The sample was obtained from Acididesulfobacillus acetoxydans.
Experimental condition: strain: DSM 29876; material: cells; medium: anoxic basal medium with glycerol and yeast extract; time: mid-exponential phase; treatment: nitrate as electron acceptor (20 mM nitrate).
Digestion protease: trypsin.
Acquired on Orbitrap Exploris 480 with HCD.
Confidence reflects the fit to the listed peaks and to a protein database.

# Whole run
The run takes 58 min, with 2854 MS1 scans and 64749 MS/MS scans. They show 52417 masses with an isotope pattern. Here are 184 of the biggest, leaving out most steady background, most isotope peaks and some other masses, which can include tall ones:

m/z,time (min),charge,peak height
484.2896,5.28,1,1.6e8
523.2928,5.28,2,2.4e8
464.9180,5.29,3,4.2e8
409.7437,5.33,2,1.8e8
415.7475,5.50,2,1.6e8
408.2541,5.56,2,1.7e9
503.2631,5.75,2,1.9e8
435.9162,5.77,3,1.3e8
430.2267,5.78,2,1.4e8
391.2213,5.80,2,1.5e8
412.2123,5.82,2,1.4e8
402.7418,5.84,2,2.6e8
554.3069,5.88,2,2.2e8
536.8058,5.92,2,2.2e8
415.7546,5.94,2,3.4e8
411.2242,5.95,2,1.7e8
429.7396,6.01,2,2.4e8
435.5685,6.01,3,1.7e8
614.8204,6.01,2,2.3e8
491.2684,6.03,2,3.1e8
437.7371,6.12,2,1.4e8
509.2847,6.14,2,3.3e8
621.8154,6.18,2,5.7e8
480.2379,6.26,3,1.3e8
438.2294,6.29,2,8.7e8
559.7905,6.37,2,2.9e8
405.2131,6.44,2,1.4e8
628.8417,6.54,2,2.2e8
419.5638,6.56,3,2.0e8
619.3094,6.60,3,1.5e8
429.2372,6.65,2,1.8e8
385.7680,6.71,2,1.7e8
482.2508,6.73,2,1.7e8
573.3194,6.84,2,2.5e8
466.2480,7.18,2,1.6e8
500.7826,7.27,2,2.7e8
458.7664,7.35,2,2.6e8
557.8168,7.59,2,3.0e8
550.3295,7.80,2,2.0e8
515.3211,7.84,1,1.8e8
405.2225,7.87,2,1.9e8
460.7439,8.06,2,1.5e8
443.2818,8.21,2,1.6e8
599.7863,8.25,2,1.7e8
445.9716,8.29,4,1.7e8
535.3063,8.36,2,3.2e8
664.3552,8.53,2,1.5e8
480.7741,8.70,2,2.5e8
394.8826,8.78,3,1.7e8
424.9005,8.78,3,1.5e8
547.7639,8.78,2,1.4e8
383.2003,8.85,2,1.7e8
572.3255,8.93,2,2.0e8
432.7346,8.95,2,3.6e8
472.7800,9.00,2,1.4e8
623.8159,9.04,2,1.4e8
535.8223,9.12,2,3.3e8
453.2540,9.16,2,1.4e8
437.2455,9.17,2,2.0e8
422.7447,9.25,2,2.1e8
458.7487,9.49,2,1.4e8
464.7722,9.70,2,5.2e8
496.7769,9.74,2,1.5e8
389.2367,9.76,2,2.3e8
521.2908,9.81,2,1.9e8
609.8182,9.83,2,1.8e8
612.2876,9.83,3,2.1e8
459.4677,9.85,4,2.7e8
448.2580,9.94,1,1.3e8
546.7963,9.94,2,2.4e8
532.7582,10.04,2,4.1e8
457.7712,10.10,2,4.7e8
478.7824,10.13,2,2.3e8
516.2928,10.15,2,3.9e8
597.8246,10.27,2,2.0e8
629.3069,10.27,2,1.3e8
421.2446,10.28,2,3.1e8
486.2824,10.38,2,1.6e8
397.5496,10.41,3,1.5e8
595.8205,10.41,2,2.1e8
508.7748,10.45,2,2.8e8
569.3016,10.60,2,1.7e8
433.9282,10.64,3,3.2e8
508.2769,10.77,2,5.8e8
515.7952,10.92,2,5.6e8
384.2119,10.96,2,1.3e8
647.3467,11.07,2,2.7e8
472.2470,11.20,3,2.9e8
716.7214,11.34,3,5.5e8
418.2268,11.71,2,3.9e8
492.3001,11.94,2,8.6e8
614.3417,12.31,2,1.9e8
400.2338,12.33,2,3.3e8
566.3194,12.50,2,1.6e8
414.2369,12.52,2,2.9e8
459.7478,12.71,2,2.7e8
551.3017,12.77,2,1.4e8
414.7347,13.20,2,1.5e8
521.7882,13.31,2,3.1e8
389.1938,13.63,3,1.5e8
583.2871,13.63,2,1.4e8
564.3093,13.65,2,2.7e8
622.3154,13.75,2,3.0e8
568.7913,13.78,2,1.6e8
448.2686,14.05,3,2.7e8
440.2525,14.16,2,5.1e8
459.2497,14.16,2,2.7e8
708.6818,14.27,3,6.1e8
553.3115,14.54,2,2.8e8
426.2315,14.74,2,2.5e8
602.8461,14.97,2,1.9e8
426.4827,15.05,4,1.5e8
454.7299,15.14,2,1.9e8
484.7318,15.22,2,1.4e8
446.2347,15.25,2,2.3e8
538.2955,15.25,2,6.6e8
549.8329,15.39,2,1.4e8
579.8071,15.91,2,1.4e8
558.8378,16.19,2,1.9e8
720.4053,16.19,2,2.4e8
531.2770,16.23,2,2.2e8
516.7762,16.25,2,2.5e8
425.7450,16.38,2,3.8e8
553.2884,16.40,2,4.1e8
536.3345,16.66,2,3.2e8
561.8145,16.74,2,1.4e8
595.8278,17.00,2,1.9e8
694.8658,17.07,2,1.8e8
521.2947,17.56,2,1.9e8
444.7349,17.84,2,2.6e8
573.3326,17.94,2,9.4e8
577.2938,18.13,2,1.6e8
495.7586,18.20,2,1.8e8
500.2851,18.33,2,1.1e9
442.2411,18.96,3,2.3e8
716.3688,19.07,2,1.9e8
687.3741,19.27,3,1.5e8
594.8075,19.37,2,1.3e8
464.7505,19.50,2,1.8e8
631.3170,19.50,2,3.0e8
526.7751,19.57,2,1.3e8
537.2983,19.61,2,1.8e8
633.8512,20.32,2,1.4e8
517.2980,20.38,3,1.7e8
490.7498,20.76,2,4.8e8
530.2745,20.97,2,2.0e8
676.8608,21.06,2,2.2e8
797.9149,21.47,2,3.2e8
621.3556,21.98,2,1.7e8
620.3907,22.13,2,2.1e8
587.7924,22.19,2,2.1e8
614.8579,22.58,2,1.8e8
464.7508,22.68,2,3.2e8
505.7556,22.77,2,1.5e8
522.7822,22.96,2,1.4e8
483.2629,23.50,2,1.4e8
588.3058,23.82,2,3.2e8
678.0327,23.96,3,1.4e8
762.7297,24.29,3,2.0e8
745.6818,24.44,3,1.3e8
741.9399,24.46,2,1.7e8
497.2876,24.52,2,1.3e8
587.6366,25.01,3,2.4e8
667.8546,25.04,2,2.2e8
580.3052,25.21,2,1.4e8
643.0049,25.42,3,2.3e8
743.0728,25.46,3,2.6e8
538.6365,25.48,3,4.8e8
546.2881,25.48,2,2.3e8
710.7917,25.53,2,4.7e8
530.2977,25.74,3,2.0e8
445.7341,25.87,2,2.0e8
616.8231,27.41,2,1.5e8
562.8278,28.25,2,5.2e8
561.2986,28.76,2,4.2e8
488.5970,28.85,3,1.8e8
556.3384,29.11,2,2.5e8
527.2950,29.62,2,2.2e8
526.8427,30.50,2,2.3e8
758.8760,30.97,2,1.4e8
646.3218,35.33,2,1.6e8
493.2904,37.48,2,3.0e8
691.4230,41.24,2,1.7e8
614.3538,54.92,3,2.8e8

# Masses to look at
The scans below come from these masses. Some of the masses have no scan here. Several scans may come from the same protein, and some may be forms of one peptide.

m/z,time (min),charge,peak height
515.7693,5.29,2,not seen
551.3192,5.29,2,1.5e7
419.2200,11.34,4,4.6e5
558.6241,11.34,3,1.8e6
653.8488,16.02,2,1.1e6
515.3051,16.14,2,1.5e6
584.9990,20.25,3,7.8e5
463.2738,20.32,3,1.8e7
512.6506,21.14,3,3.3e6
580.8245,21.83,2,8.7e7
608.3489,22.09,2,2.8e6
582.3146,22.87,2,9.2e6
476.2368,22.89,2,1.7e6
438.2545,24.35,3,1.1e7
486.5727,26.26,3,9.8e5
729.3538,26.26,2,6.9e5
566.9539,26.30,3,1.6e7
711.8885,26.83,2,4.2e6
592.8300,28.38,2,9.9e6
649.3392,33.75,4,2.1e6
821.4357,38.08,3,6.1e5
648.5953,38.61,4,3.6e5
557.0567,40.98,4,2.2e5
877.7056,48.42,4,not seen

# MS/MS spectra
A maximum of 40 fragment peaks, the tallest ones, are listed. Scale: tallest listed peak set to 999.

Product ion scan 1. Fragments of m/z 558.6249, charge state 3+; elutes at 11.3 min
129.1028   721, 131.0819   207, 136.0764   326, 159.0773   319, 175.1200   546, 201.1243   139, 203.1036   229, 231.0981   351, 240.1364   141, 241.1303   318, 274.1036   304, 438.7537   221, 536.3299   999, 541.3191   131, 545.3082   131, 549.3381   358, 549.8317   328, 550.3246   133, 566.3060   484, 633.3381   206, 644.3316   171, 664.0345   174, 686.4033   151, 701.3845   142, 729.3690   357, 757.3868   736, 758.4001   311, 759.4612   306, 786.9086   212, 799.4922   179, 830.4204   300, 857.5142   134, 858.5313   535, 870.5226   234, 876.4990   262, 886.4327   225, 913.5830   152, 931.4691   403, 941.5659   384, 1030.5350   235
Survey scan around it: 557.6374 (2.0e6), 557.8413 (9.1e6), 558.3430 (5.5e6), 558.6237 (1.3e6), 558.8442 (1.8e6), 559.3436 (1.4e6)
Possible sequences:
1. TGDIEKVTTYGAHGPK [99%]
Protein: Lactate utilization protein B (DEACI_1100, A0A8S0XVQ3)
Fragment annotation:
129.10,y_1-H2O
566.31,y_6
931.47,y_9
729.37,y_7
136.08,imm Y
159.08,b_2
758.40,y_14(2+)
274.10,b_3
830.42,y_8
1030.54,y_10
786.91,y_15(2+)
131.08,a_2
644.33,b_6

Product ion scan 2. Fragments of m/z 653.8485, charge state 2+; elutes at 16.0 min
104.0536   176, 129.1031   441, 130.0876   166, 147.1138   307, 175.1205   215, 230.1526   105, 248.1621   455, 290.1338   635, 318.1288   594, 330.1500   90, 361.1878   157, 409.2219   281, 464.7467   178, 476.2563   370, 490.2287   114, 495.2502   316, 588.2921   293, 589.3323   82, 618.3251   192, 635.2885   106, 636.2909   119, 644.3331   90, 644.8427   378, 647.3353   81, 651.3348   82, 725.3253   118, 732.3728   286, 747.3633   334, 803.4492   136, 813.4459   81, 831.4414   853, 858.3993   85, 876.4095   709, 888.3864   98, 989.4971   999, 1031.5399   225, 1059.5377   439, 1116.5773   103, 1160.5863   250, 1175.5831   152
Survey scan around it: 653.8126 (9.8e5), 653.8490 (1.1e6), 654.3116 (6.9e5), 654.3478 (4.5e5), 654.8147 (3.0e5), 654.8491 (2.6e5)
Possible sequences:
1. EFIRGEVPMTK [99%]
Protein: Cobalt-precorrin-7 (C15)-methyltransferase [decarboxylating]/trimethylsulfonium-tetrahydrofolate N-methyltransferase (DEACI_2573, A0A8S0WGH9)
Fragment annotation:
831.44,b_7
248.16,y_2
129.10,y_1-H2O
1059.54,b_9
644.84,prec-H2O(2+)
476.26,y_4
147.11,y_1
732.37,b_6
1160.59,b_10
1031.54,a_9
464.75,b_8(2+)
104.05,imm M
130.09,y_1-NH3
803.45,a_7
230.15,y_2-H2O
330.15,int. PMT
589.33,y_10(2+)
Looks chimeric with: MWLEEKEGER (2+), giving y_1 175.12, b_2 318.13, y_3 361.19, y_4 490.23, y_5 618.33, y_6 747.36, y_7 876.41, y_8 989.50, y_9 1175.58

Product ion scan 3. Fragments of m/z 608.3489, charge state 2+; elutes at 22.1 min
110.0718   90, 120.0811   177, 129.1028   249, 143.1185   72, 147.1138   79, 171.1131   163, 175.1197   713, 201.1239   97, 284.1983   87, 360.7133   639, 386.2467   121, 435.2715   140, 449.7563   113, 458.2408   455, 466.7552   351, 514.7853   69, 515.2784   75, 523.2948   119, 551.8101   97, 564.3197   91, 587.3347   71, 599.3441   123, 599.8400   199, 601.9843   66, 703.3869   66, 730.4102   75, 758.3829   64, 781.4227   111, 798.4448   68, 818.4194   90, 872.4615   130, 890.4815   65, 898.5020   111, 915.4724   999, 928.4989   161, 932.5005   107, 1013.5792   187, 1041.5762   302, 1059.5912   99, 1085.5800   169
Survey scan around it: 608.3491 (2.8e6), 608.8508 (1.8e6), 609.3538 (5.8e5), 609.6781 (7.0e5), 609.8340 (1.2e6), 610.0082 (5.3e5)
Possible sequences:
1. IGIPDREFIR [99%]
Protein: Cobalt-precorrin-7 (C15)-methyltransferase [decarboxylating]/trimethylsulfonium-tetrahydrofolate N-methyltransferase (DEACI_2573, A0A8S0WGH9)
Fragment annotation:
915.47,y_7-NH3
175.12,y_1
360.71,y_5(2+)
458.24,y_7-NH3(2+)
466.76,y_7(2+)
1041.58,b_9
599.84,prec-NH3(2+)
1013.58,a_9
120.08,imm F
1085.58,y_9-NH3
171.11,b_2
928.50,b_8
435.27,y_3
599.34,prec-H2O(2+)
523.29,y_8(2+)
781.42,b_7
932.50,y_7
551.81,y_9(2+)
564.32,y_4
818.42,y_6-NH3
284.20,b_3
143.12,a_2
514.79,y_8-NH3(2+)
703.39,y_5-NH3
758.38,int. PDREFI

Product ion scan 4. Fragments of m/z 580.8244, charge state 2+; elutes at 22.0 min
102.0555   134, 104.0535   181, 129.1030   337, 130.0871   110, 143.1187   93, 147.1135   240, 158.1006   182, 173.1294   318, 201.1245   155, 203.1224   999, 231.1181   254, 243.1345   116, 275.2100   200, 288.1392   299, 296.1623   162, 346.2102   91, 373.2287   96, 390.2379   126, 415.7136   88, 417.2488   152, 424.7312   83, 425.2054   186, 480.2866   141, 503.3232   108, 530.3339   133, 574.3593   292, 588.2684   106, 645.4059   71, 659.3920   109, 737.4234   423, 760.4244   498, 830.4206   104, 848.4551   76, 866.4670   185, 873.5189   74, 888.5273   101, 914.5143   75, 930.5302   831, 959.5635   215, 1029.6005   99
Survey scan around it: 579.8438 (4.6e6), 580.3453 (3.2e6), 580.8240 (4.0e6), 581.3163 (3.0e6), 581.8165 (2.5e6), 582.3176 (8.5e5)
Possible sequences:
1. MVGITEIAAQK [99%]
Protein: FeS cluster biogenesis (DEACI_1807, A0A8S0WN96)
Fragment annotation:
203.12,a_2
930.53,y_9
760.42,y_7
129.10,y_1-H2O
288.14,b_3
231.12,b_2
147.11,y_1
104.05,imm M
417.25,y_4
102.06,imm E
530.33,y_5
243.13,int. EI
130.09,y_1-NH3
1029.60,y_10
346.21,y_3

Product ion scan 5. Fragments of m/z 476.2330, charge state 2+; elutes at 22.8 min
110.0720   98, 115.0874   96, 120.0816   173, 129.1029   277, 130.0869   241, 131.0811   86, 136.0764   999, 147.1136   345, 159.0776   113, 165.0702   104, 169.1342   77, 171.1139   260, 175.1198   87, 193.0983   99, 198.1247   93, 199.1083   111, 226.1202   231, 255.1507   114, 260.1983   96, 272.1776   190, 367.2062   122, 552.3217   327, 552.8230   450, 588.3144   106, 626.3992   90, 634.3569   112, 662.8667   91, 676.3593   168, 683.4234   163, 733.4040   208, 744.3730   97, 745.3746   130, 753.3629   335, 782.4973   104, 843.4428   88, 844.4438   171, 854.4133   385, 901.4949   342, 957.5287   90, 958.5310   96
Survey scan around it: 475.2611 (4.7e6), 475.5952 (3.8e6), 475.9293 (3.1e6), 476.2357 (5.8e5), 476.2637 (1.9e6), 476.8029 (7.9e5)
Possible sequences:
1. PTFQEAMK [45%]
2. none of these [55%]
Protein: Lactate utilization protein B (DEACI_1100, A0A8S0XVQ3), if the peptide is right
Fragment annotation:
854.41,y_7
147.11,y_1
753.36,y_6
129.10,y_1-H2O
171.11,a_2
130.09,y_1-NH3
120.08,imm F
199.11,b_2

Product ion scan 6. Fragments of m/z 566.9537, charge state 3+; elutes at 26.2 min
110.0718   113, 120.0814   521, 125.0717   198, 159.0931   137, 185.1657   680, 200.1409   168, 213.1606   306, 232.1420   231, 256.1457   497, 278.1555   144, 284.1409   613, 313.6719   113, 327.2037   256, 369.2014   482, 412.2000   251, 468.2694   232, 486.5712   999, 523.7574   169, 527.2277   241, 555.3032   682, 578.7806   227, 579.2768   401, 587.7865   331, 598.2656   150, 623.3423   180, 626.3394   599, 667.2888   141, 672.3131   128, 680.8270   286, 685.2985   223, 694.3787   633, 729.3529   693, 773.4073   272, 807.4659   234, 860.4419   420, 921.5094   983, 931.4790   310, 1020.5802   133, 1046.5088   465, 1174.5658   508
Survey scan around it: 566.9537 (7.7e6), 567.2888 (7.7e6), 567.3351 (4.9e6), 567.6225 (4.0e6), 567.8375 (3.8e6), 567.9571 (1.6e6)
Possible sequences:
1. AGIPWQDASFASVHGR [99%]
Protein: Cobalt-precorrin-7 (C15)-methyltransferase [decarboxylating]/trimethylsulfonium-tetrahydrofolate N-methyltransferase (DEACI_2573, A0A8S0WGH9)
Fragment annotation:
486.57,y_13(3+)
729.35,y_13(2+)
555.30,y_5
284.14,int. PW
626.34,y_6
120.08,imm F
1174.57,y_11
256.15,int. PW-CO
369.20,y_3
1046.51,y_10
860.44,y_8
579.28,y_11-NH3(2+)
587.79,y_11(2+)
931.48,y_9
680.83,y_12(2+)
773.41,y_7
412.20,int. PWQ
527.23,int. PWQD
468.27,y_4
232.14,y_2
578.78,y_11-H2O(2+)
685.30,int. PWQDAS
523.76,y_10(2+)
598.27,int. PWQDA
278.16,y_5(2+)
159.09,imm W
672.31,y_12-NH3(2+)
110.07,imm H
313.67,y_6(2+)
Looks chimeric with: LVNIAIEAYK (2+), giving b_2 213.16, b_3 327.20, y_5 623.34, y_6 694.38, y_7 807.47, y_8 921.51, y_9 1020.58

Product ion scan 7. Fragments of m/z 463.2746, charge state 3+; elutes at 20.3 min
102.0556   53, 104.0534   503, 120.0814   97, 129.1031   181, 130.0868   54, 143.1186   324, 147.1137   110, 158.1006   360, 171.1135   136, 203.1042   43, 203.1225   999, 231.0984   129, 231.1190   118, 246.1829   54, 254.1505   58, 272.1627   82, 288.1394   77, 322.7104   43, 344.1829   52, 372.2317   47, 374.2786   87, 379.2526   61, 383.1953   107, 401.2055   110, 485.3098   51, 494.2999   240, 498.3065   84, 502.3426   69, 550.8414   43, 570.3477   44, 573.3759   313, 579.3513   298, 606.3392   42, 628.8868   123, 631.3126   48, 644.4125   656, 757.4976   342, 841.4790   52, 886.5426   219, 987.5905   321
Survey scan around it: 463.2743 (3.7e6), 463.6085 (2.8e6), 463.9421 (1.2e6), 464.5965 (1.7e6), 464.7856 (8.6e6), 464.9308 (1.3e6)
Relative to scan 4, this peptide measures about 227.17 Da heavier. The peaks in common include that scan's b_2, b_3 and y_1. Shifted by that mass: that scan's y_3 to 573.38 (y_5 here), y_4 to 644.41 (y_6 here), y_5 to 757.50 (y_7 here), y_7 to 987.59 (y_9 here).
Possible sequences:
1. MVGITEIAAQKVK [99%]
Protein: FeS cluster biogenesis (DEACI_1807, A0A8S0WN96)
Fragment annotation:
203.12,a_2
644.41,y_6
104.05,imm M
757.50,y_7
143.12,int. GI-CO
987.59,y_9
573.38,y_5
579.35,y_11(2+)
494.30,y_9(2+)
886.54,y_8
129.10,y_1-H2O
171.11,int. GI
231.10,int. TE
628.89,y_12(2+)
231.12,b_2
401.21,int. GITE
147.11,y_1
374.28,y_3
272.16,int. GIT
288.14,b_3
502.34,y_4
379.25,y_7(2+)
254.15,int. GIT-H2O
246.18,y_2
130.09,y_1-NH3
102.06,imm E
344.18,int. ITE
485.31,y_4-NH3
631.31,b_6
570.35,y_11-H2O(2+)
322.71,y_6(2+)
203.10,int. TE-CO
550.84,y_10(2+)

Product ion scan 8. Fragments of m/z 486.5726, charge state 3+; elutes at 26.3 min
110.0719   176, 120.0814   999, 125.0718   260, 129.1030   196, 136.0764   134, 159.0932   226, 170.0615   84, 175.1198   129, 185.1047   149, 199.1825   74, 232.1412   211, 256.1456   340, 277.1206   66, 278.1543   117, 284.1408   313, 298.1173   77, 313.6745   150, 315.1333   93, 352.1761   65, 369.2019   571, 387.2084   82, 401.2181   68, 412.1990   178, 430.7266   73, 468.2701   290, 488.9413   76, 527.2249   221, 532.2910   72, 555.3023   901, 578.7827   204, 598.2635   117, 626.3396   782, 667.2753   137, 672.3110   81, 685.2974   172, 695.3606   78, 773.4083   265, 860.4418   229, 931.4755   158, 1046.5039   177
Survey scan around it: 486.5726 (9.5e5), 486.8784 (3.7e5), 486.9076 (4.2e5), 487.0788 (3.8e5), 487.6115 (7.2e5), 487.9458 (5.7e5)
Relative to scan 6, the neutral mass is about 241.14 Da lighter. The peaks in common include scan 6's y_5, y_5(2+), y_6, y_6(2+), y_7, y_8, y_9 and y_10.
Possible sequences:
1. PWQDASFASVHGR [99%]
Protein: Cobalt-precorrin-7 (C15)-methyltransferase [decarboxylating]/trimethylsulfonium-tetrahydrofolate N-methyltransferase (DEACI_2573, A0A8S0WGH9)
Fragment annotation:
120.08,imm F
555.30,y_5
626.34,y_6
369.20,y_3
256.15,a_2
284.14,b_2
468.27,y_4
773.41,y_7
860.44,y_8
159.09,imm W
527.22,b_4
232.14,y_2
578.78,y_11-H2O(2+)
412.20,b_3
1046.50,y_10
110.07,imm H
685.30,b_6
931.48,y_9
313.67,y_6(2+)
185.10,y_3(2+)
175.12,y_1
278.15,y_5(2+)
598.26,b_5
315.13,int. QDA
387.21,y_7(2+)
672.31,y_12-NH3(2+)
430.73,y_8(2+)
352.18,y_3-NH3

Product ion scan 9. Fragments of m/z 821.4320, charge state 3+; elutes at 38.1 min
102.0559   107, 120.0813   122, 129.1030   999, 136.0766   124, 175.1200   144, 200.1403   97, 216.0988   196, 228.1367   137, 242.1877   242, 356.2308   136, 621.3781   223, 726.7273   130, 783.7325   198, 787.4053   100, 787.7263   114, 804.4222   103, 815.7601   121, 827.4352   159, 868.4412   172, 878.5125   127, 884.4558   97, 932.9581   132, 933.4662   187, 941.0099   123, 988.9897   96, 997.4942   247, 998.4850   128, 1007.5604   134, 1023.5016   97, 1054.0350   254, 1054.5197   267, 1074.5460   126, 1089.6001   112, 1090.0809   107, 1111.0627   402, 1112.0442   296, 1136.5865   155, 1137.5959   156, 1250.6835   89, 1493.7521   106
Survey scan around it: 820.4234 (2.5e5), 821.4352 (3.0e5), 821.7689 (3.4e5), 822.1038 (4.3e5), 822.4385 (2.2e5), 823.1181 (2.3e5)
Possible sequences:
1. LKNLEEELDELEEEKSFVLR [99%]
Protein: Uncharacterized protein (DEACI_2558, A0A8S0XXP1)
Fragment annotation:
1111.06,y_18(2+)
1054.04,y_17(2+)
997.49,y_16(2+)
242.19,b_2
621.38,y_5
783.73,y_19(3+)
933.47,y_15(2+) M+1
868.44,y_14(2+)
1137.60,y_9 M+1
1136.59,y_9
175.12,y_1
356.23,b_3
1007.56,y_8
932.96,y_15(2+)
878.51,y_7
120.08,imm F
815.76,prec-NH3(3+)
102.06,imm E
1493.75,y_12
988.99,y_16-NH3(2+)

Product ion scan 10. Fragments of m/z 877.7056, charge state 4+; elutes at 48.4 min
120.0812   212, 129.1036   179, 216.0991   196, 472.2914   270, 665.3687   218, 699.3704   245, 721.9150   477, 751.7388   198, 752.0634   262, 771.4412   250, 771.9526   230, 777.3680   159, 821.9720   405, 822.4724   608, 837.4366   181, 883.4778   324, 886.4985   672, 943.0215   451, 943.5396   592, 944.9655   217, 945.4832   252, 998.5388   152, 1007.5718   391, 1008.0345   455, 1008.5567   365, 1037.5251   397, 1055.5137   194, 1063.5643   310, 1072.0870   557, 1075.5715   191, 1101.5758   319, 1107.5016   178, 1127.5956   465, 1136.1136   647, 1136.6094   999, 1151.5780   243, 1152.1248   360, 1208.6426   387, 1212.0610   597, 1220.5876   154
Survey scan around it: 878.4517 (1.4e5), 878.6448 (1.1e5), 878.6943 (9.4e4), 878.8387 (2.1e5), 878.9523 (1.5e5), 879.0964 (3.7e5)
Possible sequences:
1. LGENYAQFNSIQEELETVIAAIREKQGSNQK [90%]
Protein: FlgN protein (DEACI_2048, A0A8S0X7C1)
Fragment annotation:
1136.61,y_20(2+) M+1
886.50,y_16(2+)
1136.11,y_20(2+)
822.47,y_15(2+) M+1
1072.09,y_19(2+)
721.92,y_13(2+)
1127.60,y_20-NH3(2+)
943.02,y_17(2+)
821.97,y_15(2+)
1007.57,y_18(2+)
1063.56,y_19-NH3(2+)
771.44,y_14(2+)
665.37,y_12(2+)
120.08,imm F
129.10,y_1-H2O
1107.50,b_10-NH3
1220.59,b_11-NH3
998.54,y_18-H2O(2+)

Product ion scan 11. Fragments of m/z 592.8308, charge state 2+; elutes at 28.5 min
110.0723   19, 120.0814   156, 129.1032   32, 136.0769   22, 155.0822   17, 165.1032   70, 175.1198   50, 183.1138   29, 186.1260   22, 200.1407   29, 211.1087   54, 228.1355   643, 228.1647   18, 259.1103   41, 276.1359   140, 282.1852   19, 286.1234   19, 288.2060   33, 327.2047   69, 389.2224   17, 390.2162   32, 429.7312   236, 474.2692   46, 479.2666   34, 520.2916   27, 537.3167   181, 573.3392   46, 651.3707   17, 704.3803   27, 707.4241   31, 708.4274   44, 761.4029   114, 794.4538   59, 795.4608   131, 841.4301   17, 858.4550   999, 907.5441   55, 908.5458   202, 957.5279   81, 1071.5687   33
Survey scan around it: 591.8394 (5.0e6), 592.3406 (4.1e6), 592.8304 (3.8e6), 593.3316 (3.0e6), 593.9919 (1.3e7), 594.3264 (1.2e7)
Possible sequences:
1. INVPGMVGELR [99%]
Protein: Lactate utilization protein B (DEACI_1100, A0A8S0XVQ3)
Fragment annotation:
858.46,y_8
228.14,b_2
429.73,y_8(2+)
761.40,y_7
957.53,y_9
327.20,b_3
211.11,b_2-NH3
175.12,y_1
573.34,y_5
474.27,y_4
479.27,y_9(2+)
288.21,y_2
1071.57,y_10
200.14,a_2
704.38,y_6
286.12,int. PGM
841.43,y_8-NH3
155.08,int. PG
Looks chimeric with: FQLSGIPPAPR (2+), giving b_2 276.14, b_3 389.22, y_5 537.32, y_7 707.42, y_8 794.45, y_9 907.54

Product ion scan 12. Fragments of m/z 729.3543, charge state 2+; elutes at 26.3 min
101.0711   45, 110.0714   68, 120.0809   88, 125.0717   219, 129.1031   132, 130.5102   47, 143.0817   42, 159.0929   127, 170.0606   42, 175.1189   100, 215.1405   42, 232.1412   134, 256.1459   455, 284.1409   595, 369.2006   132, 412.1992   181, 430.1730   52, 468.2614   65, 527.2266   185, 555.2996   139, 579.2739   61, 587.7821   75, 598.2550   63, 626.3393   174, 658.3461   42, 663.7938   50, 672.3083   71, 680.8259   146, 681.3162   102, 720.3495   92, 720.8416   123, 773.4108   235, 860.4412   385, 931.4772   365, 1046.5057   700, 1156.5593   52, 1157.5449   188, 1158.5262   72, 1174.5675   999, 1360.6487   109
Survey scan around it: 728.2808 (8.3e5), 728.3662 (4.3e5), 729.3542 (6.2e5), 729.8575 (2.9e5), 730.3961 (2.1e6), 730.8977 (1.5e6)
Same neutral mass as scan 8, in a different charge state and at about the same time. Shared peaks include that scan's y_2, y_3, y_5, y_6, y_7, y_8, y_9 and y_10.
Possible sequences:
1. PWQDASFASVHGR [99%]
Protein: Cobalt-precorrin-7 (C15)-methyltransferase [decarboxylating]/trimethylsulfonium-tetrahydrofolate N-methyltransferase (DEACI_2573, A0A8S0WGH9)
Fragment annotation:
1174.57,y_11
1046.51,y_10
284.14,b_2
256.15,a_2
860.44,y_8
931.48,y_9
773.41,y_7
1157.54,y_11-NH3
527.23,b_4
412.20,b_3
626.34,y_6
680.83,y_12(2+)
555.30,y_5
232.14,y_2
369.20,y_3
159.09,imm W
720.84,prec-NH3(2+)
1360.65,y_12
175.12,y_1
720.35,prec-H2O(2+)
120.08,imm F
587.78,y_11(2+)
672.31,y_12-NH3(2+)
110.07,imm H
579.27,y_11-NH3(2+)
430.17,int. WQD
1156.56,y_11-H2O
101.07,imm Q

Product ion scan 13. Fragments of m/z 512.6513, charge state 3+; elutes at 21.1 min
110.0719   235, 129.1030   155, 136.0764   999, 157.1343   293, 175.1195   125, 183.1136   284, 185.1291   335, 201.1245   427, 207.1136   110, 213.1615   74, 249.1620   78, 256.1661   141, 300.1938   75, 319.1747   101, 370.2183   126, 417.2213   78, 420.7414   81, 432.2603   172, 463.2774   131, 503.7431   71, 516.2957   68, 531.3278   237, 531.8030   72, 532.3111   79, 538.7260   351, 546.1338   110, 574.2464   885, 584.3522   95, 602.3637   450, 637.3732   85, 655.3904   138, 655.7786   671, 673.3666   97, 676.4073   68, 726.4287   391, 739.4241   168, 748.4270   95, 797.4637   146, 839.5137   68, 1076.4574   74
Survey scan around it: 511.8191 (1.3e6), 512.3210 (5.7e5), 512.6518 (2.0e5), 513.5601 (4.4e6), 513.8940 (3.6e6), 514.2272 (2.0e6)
Possible sequences:
1. LAAIIEKAPLVQGGR [99%]
Protein: Cobalt-precorrin-7 (C15)-methyltransferase [decarboxylating]/trimethylsulfonium-tetrahydrofolate N-methyltransferase (DEACI_2573, A0A8S0WGH9)
Fragment annotation:
726.43,y_7
185.13,b_2
157.13,a_2
797.46,y_8
256.17,b_3
175.12,y_1
584.35,y_11(2+)
417.22,y_4
676.41,y_13(2+)
516.30,y_5

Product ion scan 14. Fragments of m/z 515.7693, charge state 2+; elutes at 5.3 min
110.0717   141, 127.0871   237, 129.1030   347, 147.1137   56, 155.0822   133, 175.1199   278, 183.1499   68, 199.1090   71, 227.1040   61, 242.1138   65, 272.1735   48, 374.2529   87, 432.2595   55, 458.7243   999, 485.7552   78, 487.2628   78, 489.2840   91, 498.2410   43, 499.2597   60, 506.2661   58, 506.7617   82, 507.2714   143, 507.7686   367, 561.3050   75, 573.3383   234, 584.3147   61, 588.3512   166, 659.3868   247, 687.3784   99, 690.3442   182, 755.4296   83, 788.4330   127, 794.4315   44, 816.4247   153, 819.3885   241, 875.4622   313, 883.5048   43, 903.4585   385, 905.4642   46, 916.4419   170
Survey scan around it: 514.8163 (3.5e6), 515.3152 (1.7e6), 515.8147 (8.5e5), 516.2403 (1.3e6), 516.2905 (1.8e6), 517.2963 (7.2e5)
Possible sequences:
1. LPEEEKER as its M+1 isotope [90%]
Protein: VWA containing CoxE protein (DEACI_0221, A0A8S0W9V6)
Fragment annotation:
458.72,y_7(2+)
175.12,y_1
819.39,y_6
690.34,y_5
916.44,y_7
561.31,y_4
183.15,a_2
506.27,prec-H2O(2+)
432.26,y_3

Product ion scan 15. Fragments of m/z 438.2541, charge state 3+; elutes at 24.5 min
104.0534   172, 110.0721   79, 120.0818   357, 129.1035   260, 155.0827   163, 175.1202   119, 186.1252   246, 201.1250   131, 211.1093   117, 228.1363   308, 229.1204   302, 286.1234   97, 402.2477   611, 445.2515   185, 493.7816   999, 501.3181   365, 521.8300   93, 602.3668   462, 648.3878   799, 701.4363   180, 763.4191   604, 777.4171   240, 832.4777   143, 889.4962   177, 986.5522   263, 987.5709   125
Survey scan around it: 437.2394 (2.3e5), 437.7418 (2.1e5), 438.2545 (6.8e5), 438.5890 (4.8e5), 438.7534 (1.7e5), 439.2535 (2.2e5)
Compared with scan 11, this peptide measures about 128.09 Da heavier. Recurring here: scan 11's b_2. Shifted by that mass: that scan's y_4 to 602.37 (y_5 here), y_5 to 701.44 (y_6 here), y_6 to 832.48 (y_7 here), y_7 to 889.50 (y_8 here), y_8 to 986.55 (y_9 here).
Possible sequences:
1. INVPGMVGELRK [99%]
Protein: Lactate utilization protein B (DEACI_1100, A0A8S0XVQ3)
Fragment annotation:
493.78,y_9(2+)
602.37,y_5
228.14,b_2
986.55,y_9
129.10,y_1-H2O
445.25,y_8(2+)
701.44,y_6
889.50,y_8
104.05,imm M
832.48,y_7
211.11,b_2-NH3
286.12,int. PGM
Looks chimeric with: IDFVGGIR (2+), giving y_1 175.12, b_2 229.12, y_4 402.25, y_5 501.32, y_6 648.39, y_7 763.42

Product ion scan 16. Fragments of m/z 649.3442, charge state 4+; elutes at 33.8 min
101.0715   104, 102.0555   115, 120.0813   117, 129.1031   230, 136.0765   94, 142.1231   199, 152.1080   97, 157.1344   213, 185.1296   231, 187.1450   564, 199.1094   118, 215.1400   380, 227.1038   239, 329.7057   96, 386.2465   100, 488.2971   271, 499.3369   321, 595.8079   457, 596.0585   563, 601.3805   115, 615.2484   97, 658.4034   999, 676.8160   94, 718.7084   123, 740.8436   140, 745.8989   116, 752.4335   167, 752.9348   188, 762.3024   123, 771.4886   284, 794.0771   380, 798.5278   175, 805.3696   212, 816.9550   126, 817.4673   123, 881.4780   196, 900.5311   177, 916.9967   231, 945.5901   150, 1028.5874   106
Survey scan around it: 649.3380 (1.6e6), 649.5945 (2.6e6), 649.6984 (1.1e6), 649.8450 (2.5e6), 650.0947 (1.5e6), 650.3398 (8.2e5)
Possible sequences:
1. LTPEMEQFKYEVAQEIGIANRK [90%]
Protein: Small acid-soluble spore protein, alpha/beta-type, conserved site (DEACI_0850, A0A8S0X0S5)
Fragment annotation:
658.40,y_6
187.15,a_2
596.06,y_20(4+) M+1
595.81,y_20(4+)
794.08,y_20(3+)
215.14,b_2
771.49,y_7
488.30,y_4
227.10,int. PE
185.13,int. IA
129.10,y_1-H2O
157.13,int. IA-CO
900.53,y_8
718.71,y_18(3+)
199.11,int. TP
120.08,imm F
745.90,y_13(2+)
102.06,imm E
601.38,y_5
1028.59,y_9
101.07,imm Q
386.25,y_7(2+)
615.25,int. PEMEQ
329.71,y_6(2+)
136.08,imm Y

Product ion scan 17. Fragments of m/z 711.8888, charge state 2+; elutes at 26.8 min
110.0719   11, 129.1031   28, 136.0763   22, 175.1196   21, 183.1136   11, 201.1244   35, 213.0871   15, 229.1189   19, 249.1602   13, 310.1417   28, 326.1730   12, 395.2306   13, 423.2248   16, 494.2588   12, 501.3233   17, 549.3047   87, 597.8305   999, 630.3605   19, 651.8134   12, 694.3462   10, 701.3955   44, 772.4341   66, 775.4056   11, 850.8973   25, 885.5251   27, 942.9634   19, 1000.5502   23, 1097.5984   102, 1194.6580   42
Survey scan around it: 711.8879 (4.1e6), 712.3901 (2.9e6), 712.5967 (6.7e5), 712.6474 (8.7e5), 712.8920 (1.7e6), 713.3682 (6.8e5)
Possible sequences:
1. EVPPDIAAEVGAVR [99%]
Protein: Lactate utilization protein B (DEACI_1100, A0A8S0XVQ3)
Fragment annotation:
597.83,y_12(2+)
1097.60,y_11
549.30,y_11(2+)
772.43,y_8
701.40,y_7
1194.66,y_12
201.12,a_2
310.14,int. PPD
885.53,y_9
1000.55,y_10
175.12,y_1
630.36,y_6
229.12,b_2
501.32,y_5
423.22,b_4
213.09,int. PD
395.23,a_4
326.17,b_3
775.41,b_8-H2O

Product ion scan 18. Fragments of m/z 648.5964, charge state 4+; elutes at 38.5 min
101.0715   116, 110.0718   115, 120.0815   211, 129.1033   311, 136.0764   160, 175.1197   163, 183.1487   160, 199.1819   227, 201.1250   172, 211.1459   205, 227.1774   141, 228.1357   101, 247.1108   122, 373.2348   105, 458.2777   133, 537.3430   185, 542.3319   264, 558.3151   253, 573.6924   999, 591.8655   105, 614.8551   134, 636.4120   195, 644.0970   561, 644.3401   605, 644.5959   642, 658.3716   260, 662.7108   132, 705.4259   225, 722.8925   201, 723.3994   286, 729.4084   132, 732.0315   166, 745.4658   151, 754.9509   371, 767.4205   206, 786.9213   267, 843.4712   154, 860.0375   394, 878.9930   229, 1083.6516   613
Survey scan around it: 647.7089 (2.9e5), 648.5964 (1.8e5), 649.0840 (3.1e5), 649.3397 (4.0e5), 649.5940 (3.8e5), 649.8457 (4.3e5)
Possible sequences:
1. QYDAQTKALQESIAELRAELASR [99%]
Protein: Uncharacterized protein (DEACI_2558, A0A8S0XXP1)
Fragment annotation:
644.60,prec-NH3(4+) M+1
644.34,prec-NH3(4+)
644.10,prec-H2O(4+)
723.40,y_13(2+) M+1
786.92,y_14(2+)
658.37,y_12(2+)
558.32,y_10(2+)
878.99,y_16(2+)
767.42,y_21(3+)
722.89,y_13(2+)
175.12,y_1
136.08,imm Y
843.47,y_15(2+)
614.86,y_11(2+)
458.28,y_8(2+)
662.71,y_18(3+)
101.07,a_1

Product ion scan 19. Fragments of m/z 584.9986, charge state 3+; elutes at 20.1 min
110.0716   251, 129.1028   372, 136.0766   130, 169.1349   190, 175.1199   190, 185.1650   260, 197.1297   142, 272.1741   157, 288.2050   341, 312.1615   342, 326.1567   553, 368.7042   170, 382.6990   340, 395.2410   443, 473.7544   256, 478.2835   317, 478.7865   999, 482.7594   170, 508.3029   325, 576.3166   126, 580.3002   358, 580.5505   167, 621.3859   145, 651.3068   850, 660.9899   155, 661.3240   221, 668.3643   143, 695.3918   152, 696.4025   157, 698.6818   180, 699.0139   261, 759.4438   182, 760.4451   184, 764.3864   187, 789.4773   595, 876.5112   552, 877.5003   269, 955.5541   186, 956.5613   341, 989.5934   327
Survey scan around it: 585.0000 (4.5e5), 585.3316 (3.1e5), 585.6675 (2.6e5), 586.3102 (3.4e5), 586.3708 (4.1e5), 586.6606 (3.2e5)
Possible sequences:
1. ERPMHILSPAIHVPR [99%]
Protein: Lactate utilization protein B (DEACI_1100, A0A8S0XVQ3)
Fragment annotation:
651.31,b_5
789.48,y_7
326.16,b_5(2+)
876.51,y_8
395.24,y_7(2+)
382.70,b_6(2+)
989.59,y_9
508.30,y_4
473.75,b_8-H2O(2+)
110.07,imm H
169.13,int. VP-CO
175.12,y_1
764.39,b_6
482.76,b_8(2+)
272.17,y_2
621.39,y_5
197.13,int. VP

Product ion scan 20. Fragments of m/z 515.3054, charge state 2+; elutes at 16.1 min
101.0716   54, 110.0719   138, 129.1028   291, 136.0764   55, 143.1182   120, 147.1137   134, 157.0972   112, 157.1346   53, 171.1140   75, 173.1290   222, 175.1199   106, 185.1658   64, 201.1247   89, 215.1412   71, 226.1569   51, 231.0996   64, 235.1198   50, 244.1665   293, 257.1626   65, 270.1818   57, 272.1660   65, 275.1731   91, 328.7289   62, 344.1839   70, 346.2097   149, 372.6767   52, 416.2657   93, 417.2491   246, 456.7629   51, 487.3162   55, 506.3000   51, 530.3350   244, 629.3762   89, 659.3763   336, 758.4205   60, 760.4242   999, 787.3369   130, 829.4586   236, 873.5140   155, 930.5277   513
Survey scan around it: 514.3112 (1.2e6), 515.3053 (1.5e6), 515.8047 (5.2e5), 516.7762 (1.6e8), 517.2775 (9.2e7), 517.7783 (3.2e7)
Relative to scan 4, the neutral mass is about 131.04 Da lighter. Recurring here: that scan's y_1, y_3, y_4, y_5, y_7 and y_9. Moved by the same mass: that scan's b_3 to 157.10 (b_2 here).
Possible sequences:
1. VGITEIAAQK [99%]
Protein: FeS cluster biogenesis (DEACI_1807, A0A8S0WN96)
Fragment annotation:
760.42,y_7
930.53,y_9
659.38,y_6
129.10,a_2
417.25,y_4
530.34,y_5
873.51,y_8
346.21,y_3
147.11,y_1
143.12,int. GI-CO
157.10,b_2
275.17,y_2
171.11,int. GI
215.14,int. IT
344.18,int. ITE
257.16,y_2-H2O
231.10,int. TE
270.18,b_3
101.07,imm Q
456.76,y_9-H2O(2+)
506.30,prec-H2O(2+)

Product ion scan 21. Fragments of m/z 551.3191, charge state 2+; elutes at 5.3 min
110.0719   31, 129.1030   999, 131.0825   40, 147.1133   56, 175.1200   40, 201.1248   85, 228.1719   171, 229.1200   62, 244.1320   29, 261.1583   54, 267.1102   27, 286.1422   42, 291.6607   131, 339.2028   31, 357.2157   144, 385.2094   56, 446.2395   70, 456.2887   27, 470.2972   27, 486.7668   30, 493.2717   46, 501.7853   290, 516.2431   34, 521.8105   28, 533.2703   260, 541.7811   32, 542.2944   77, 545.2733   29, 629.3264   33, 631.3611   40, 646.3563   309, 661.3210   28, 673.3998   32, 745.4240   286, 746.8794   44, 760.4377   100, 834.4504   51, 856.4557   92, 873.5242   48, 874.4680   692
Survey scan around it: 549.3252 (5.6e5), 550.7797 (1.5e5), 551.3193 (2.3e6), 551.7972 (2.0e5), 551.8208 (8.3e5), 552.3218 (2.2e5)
Possible sequences:
1. VKEVISGQNK [99%]
Protein: FeS cluster biogenesis (DEACI_1807, A0A8S0WN96)
Fragment annotation:
129.10,y_1-H2O
874.47,y_8
646.36,y_6
501.79,y_9(2+)
745.42,y_7
533.27,y_5
228.17,b_2
357.22,b_3
856.46,y_8-H2O
201.12,int. IS
446.24,y_4
229.12,int. EV
147.11,y_1
261.16,y_2
493.27,y_9-NH3(2+)
516.24,y_5-NH3
629.33,y_6-NH3
339.20,b_3-H2O
244.13,y_2-NH3
470.30,int. KEVI
456.29,b_4

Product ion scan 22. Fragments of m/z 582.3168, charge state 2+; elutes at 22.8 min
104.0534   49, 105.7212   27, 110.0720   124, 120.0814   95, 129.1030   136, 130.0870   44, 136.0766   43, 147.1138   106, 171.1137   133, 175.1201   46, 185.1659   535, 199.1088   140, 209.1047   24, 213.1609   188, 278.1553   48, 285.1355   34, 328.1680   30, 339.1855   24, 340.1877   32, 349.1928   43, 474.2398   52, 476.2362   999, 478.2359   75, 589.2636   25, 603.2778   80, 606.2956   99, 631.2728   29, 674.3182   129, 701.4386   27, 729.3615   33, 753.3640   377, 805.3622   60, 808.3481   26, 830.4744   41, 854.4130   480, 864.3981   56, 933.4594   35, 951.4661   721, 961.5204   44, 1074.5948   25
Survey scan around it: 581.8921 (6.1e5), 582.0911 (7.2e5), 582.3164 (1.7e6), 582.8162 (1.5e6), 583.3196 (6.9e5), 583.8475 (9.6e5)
Possible sequences:
1. IVPTFQEAMK [99%]
Protein: Lactate utilization protein B (DEACI_1100, A0A8S0XVQ3)
Fragment annotation:
476.24,y_8(2+)
951.47,y_8
185.17,a_2
854.41,y_7
753.36,y_6
213.16,b_2
199.11,int. PT
129.10,y_1-H2O
171.11,int. PT-CO
674.32,int. PTFQEA
147.11,y_1
606.30,y_5
120.08,imm F
603.28,int. PTFQE
478.24,y_4
474.24,int. PTFQ
104.05,imm M
278.16,y_2
130.09,y_1-NH3
349.19,y_3
933.46,y_8-H2O
589.26,y_5-NH3

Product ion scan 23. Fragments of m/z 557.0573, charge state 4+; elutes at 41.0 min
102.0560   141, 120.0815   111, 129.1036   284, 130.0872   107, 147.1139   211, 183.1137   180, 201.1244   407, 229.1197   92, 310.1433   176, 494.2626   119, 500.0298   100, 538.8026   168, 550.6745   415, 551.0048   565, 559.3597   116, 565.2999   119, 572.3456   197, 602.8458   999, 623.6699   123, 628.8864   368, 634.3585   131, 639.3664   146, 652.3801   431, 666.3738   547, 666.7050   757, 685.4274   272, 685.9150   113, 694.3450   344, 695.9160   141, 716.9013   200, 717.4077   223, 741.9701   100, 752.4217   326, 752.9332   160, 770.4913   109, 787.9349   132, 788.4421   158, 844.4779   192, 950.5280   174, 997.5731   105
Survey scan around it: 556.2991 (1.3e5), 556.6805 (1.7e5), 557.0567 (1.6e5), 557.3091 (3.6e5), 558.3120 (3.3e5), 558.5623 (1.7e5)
Possible sequences:
1. EVPPDIAAEVGAVREFLREK [90%]
Protein: Lactate utilization protein B (DEACI_1100, A0A8S0XVQ3)
Fragment annotation:
602.85,y_10(2+)
666.71,y_18(3+) M+1
666.37,y_18(3+)
652.38,y_11(2+)
201.12,a_2
752.42,y_13(2+)
129.10,y_1-H2O
717.41,y_12(2+) M+1
147.11,y_1
716.90,y_12(2+)
844.48,y_15(2+)
310.14,int. PPD
950.53,y_17(2+)
788.44,y_14(2+) M+1
102.06,a_1
787.93,y_14(2+)
494.26,int. PPDIA
565.30,int. PPDIAA
120.08,imm F
130.09,y_1-NH3
500.03,y_18(4+)
229.12,b_2

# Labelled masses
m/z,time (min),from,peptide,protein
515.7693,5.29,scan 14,LPEEEKER as its M+1 isotope,VWA containing CoxE protein (A0A8S0W9V6)
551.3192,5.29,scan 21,VKEVISGQNK,FeS cluster biogenesis (A0A8S0WN96)
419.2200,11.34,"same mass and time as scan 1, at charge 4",TGDIEKVTTYGAHGPK,Lactate utilization protein B (A0A8S0XVQ3)
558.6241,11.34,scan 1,TGDIEKVTTYGAHGPK,Lactate utilization protein B (A0A8S0XVQ3)
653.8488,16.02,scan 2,EFIRGEVPMTK,Cobalt-precorrin-7 (C15)-methyltransferase [decarboxylating]/trimethylsulfonium-tetrahydrofolate N-methyltransferase (A0A8S0WGH9)
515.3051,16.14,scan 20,VGITEIAAQK,FeS cluster biogenesis (A0A8S0WN96)
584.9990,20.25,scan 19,ERPMHILSPAIHVPR,Lactate utilization protein B (A0A8S0XVQ3)
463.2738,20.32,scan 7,MVGITEIAAQKVK,FeS cluster biogenesis (A0A8S0WN96)
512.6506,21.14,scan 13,LAAIIEKAPLVQGGR,Cobalt-precorrin-7 (C15)-methyltransferase [decarboxylating]/trimethylsulfonium-tetrahydrofolate N-methyltransferase (A0A8S0WGH9)
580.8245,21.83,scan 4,MVGITEIAAQK,FeS cluster biogenesis (A0A8S0WN96)
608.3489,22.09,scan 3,IGIPDREFIR,Cobalt-precorrin-7 (C15)-methyltransferase [decarboxylating]/trimethylsulfonium-tetrahydrofolate N-methyltransferase (A0A8S0WGH9)
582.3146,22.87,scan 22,IVPTFQEAMK,Lactate utilization protein B (A0A8S0XVQ3)
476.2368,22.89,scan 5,PTFQEAMK (only a guess),"Lactate utilization protein B (A0A8S0XVQ3), if the peptide is right"
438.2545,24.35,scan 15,INVPGMVGELRK,Lactate utilization protein B (A0A8S0XVQ3)
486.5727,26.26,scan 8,PWQDASFASVHGR,Cobalt-precorrin-7 (C15)-methyltransferase [decarboxylating]/trimethylsulfonium-tetrahydrofolate N-methyltransferase (A0A8S0WGH9)
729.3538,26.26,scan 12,PWQDASFASVHGR,Cobalt-precorrin-7 (C15)-methyltransferase [decarboxylating]/trimethylsulfonium-tetrahydrofolate N-methyltransferase (A0A8S0WGH9)
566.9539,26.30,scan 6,AGIPWQDASFASVHGR,Cobalt-precorrin-7 (C15)-methyltransferase [decarboxylating]/trimethylsulfonium-tetrahydrofolate N-methyltransferase (A0A8S0WGH9)
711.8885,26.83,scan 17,EVPPDIAAEVGAVR,Lactate utilization protein B (A0A8S0XVQ3)
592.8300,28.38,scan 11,INVPGMVGELR,Lactate utilization protein B (A0A8S0XVQ3)
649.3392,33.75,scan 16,LTPEMEQFKYEVAQEIGIANRK,"Small acid-soluble spore protein, alpha/beta-type, conserved site (A0A8S0X0S5)"
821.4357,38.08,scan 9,LKNLEEELDELEEEKSFVLR,Uncharacterized protein (A0A8S0XXP1)
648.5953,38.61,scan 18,QYDAQTKALQESIAELRAELASR,Uncharacterized protein (A0A8S0XXP1)
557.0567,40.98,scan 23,EVPPDIAAEVGAVREFLREK,Lactate utilization protein B (A0A8S0XVQ3)
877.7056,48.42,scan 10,LGENYAQFNSIQEELETVIAAIREKQGSNQK,FlgN protein (A0A8S0X7C1)

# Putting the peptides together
- Scans 1, 11, 15, 17, 19, 22 and 23: 7 peptides of Lactate utilization protein B (DEACI_1100, A0A8S0XVQ3). These scans cover residues 148-162, 176-195, 244-253, 279-294 and 384-395 of its 424 residues. Scan 5 may belong here too.
- Scans 2, 3, 6, 8, 12 and 13: 5 peptides of Cobalt-precorrin-7 (C15)-methyltransferase [decarboxylating]/trimethylsulfonium-tetrahydrofolate N-methyltransferase (DEACI_2573, A0A8S0WGH9). These scans cover residues 112-127, 217-233 and 329-343 of its 405 residues.
- Scans 4, 7, 20 and 21: 4 peptides of FeS cluster biogenesis (DEACI_1807, A0A8S0WN96). These scans cover residues 1-21 of its 34 residues.
- Scans 9 and 18: 2 peptides of Uncharacterized protein (DEACI_2558, A0A8S0XXP1). These scans cover residues 25-44 and 57-79 of its 81 residues.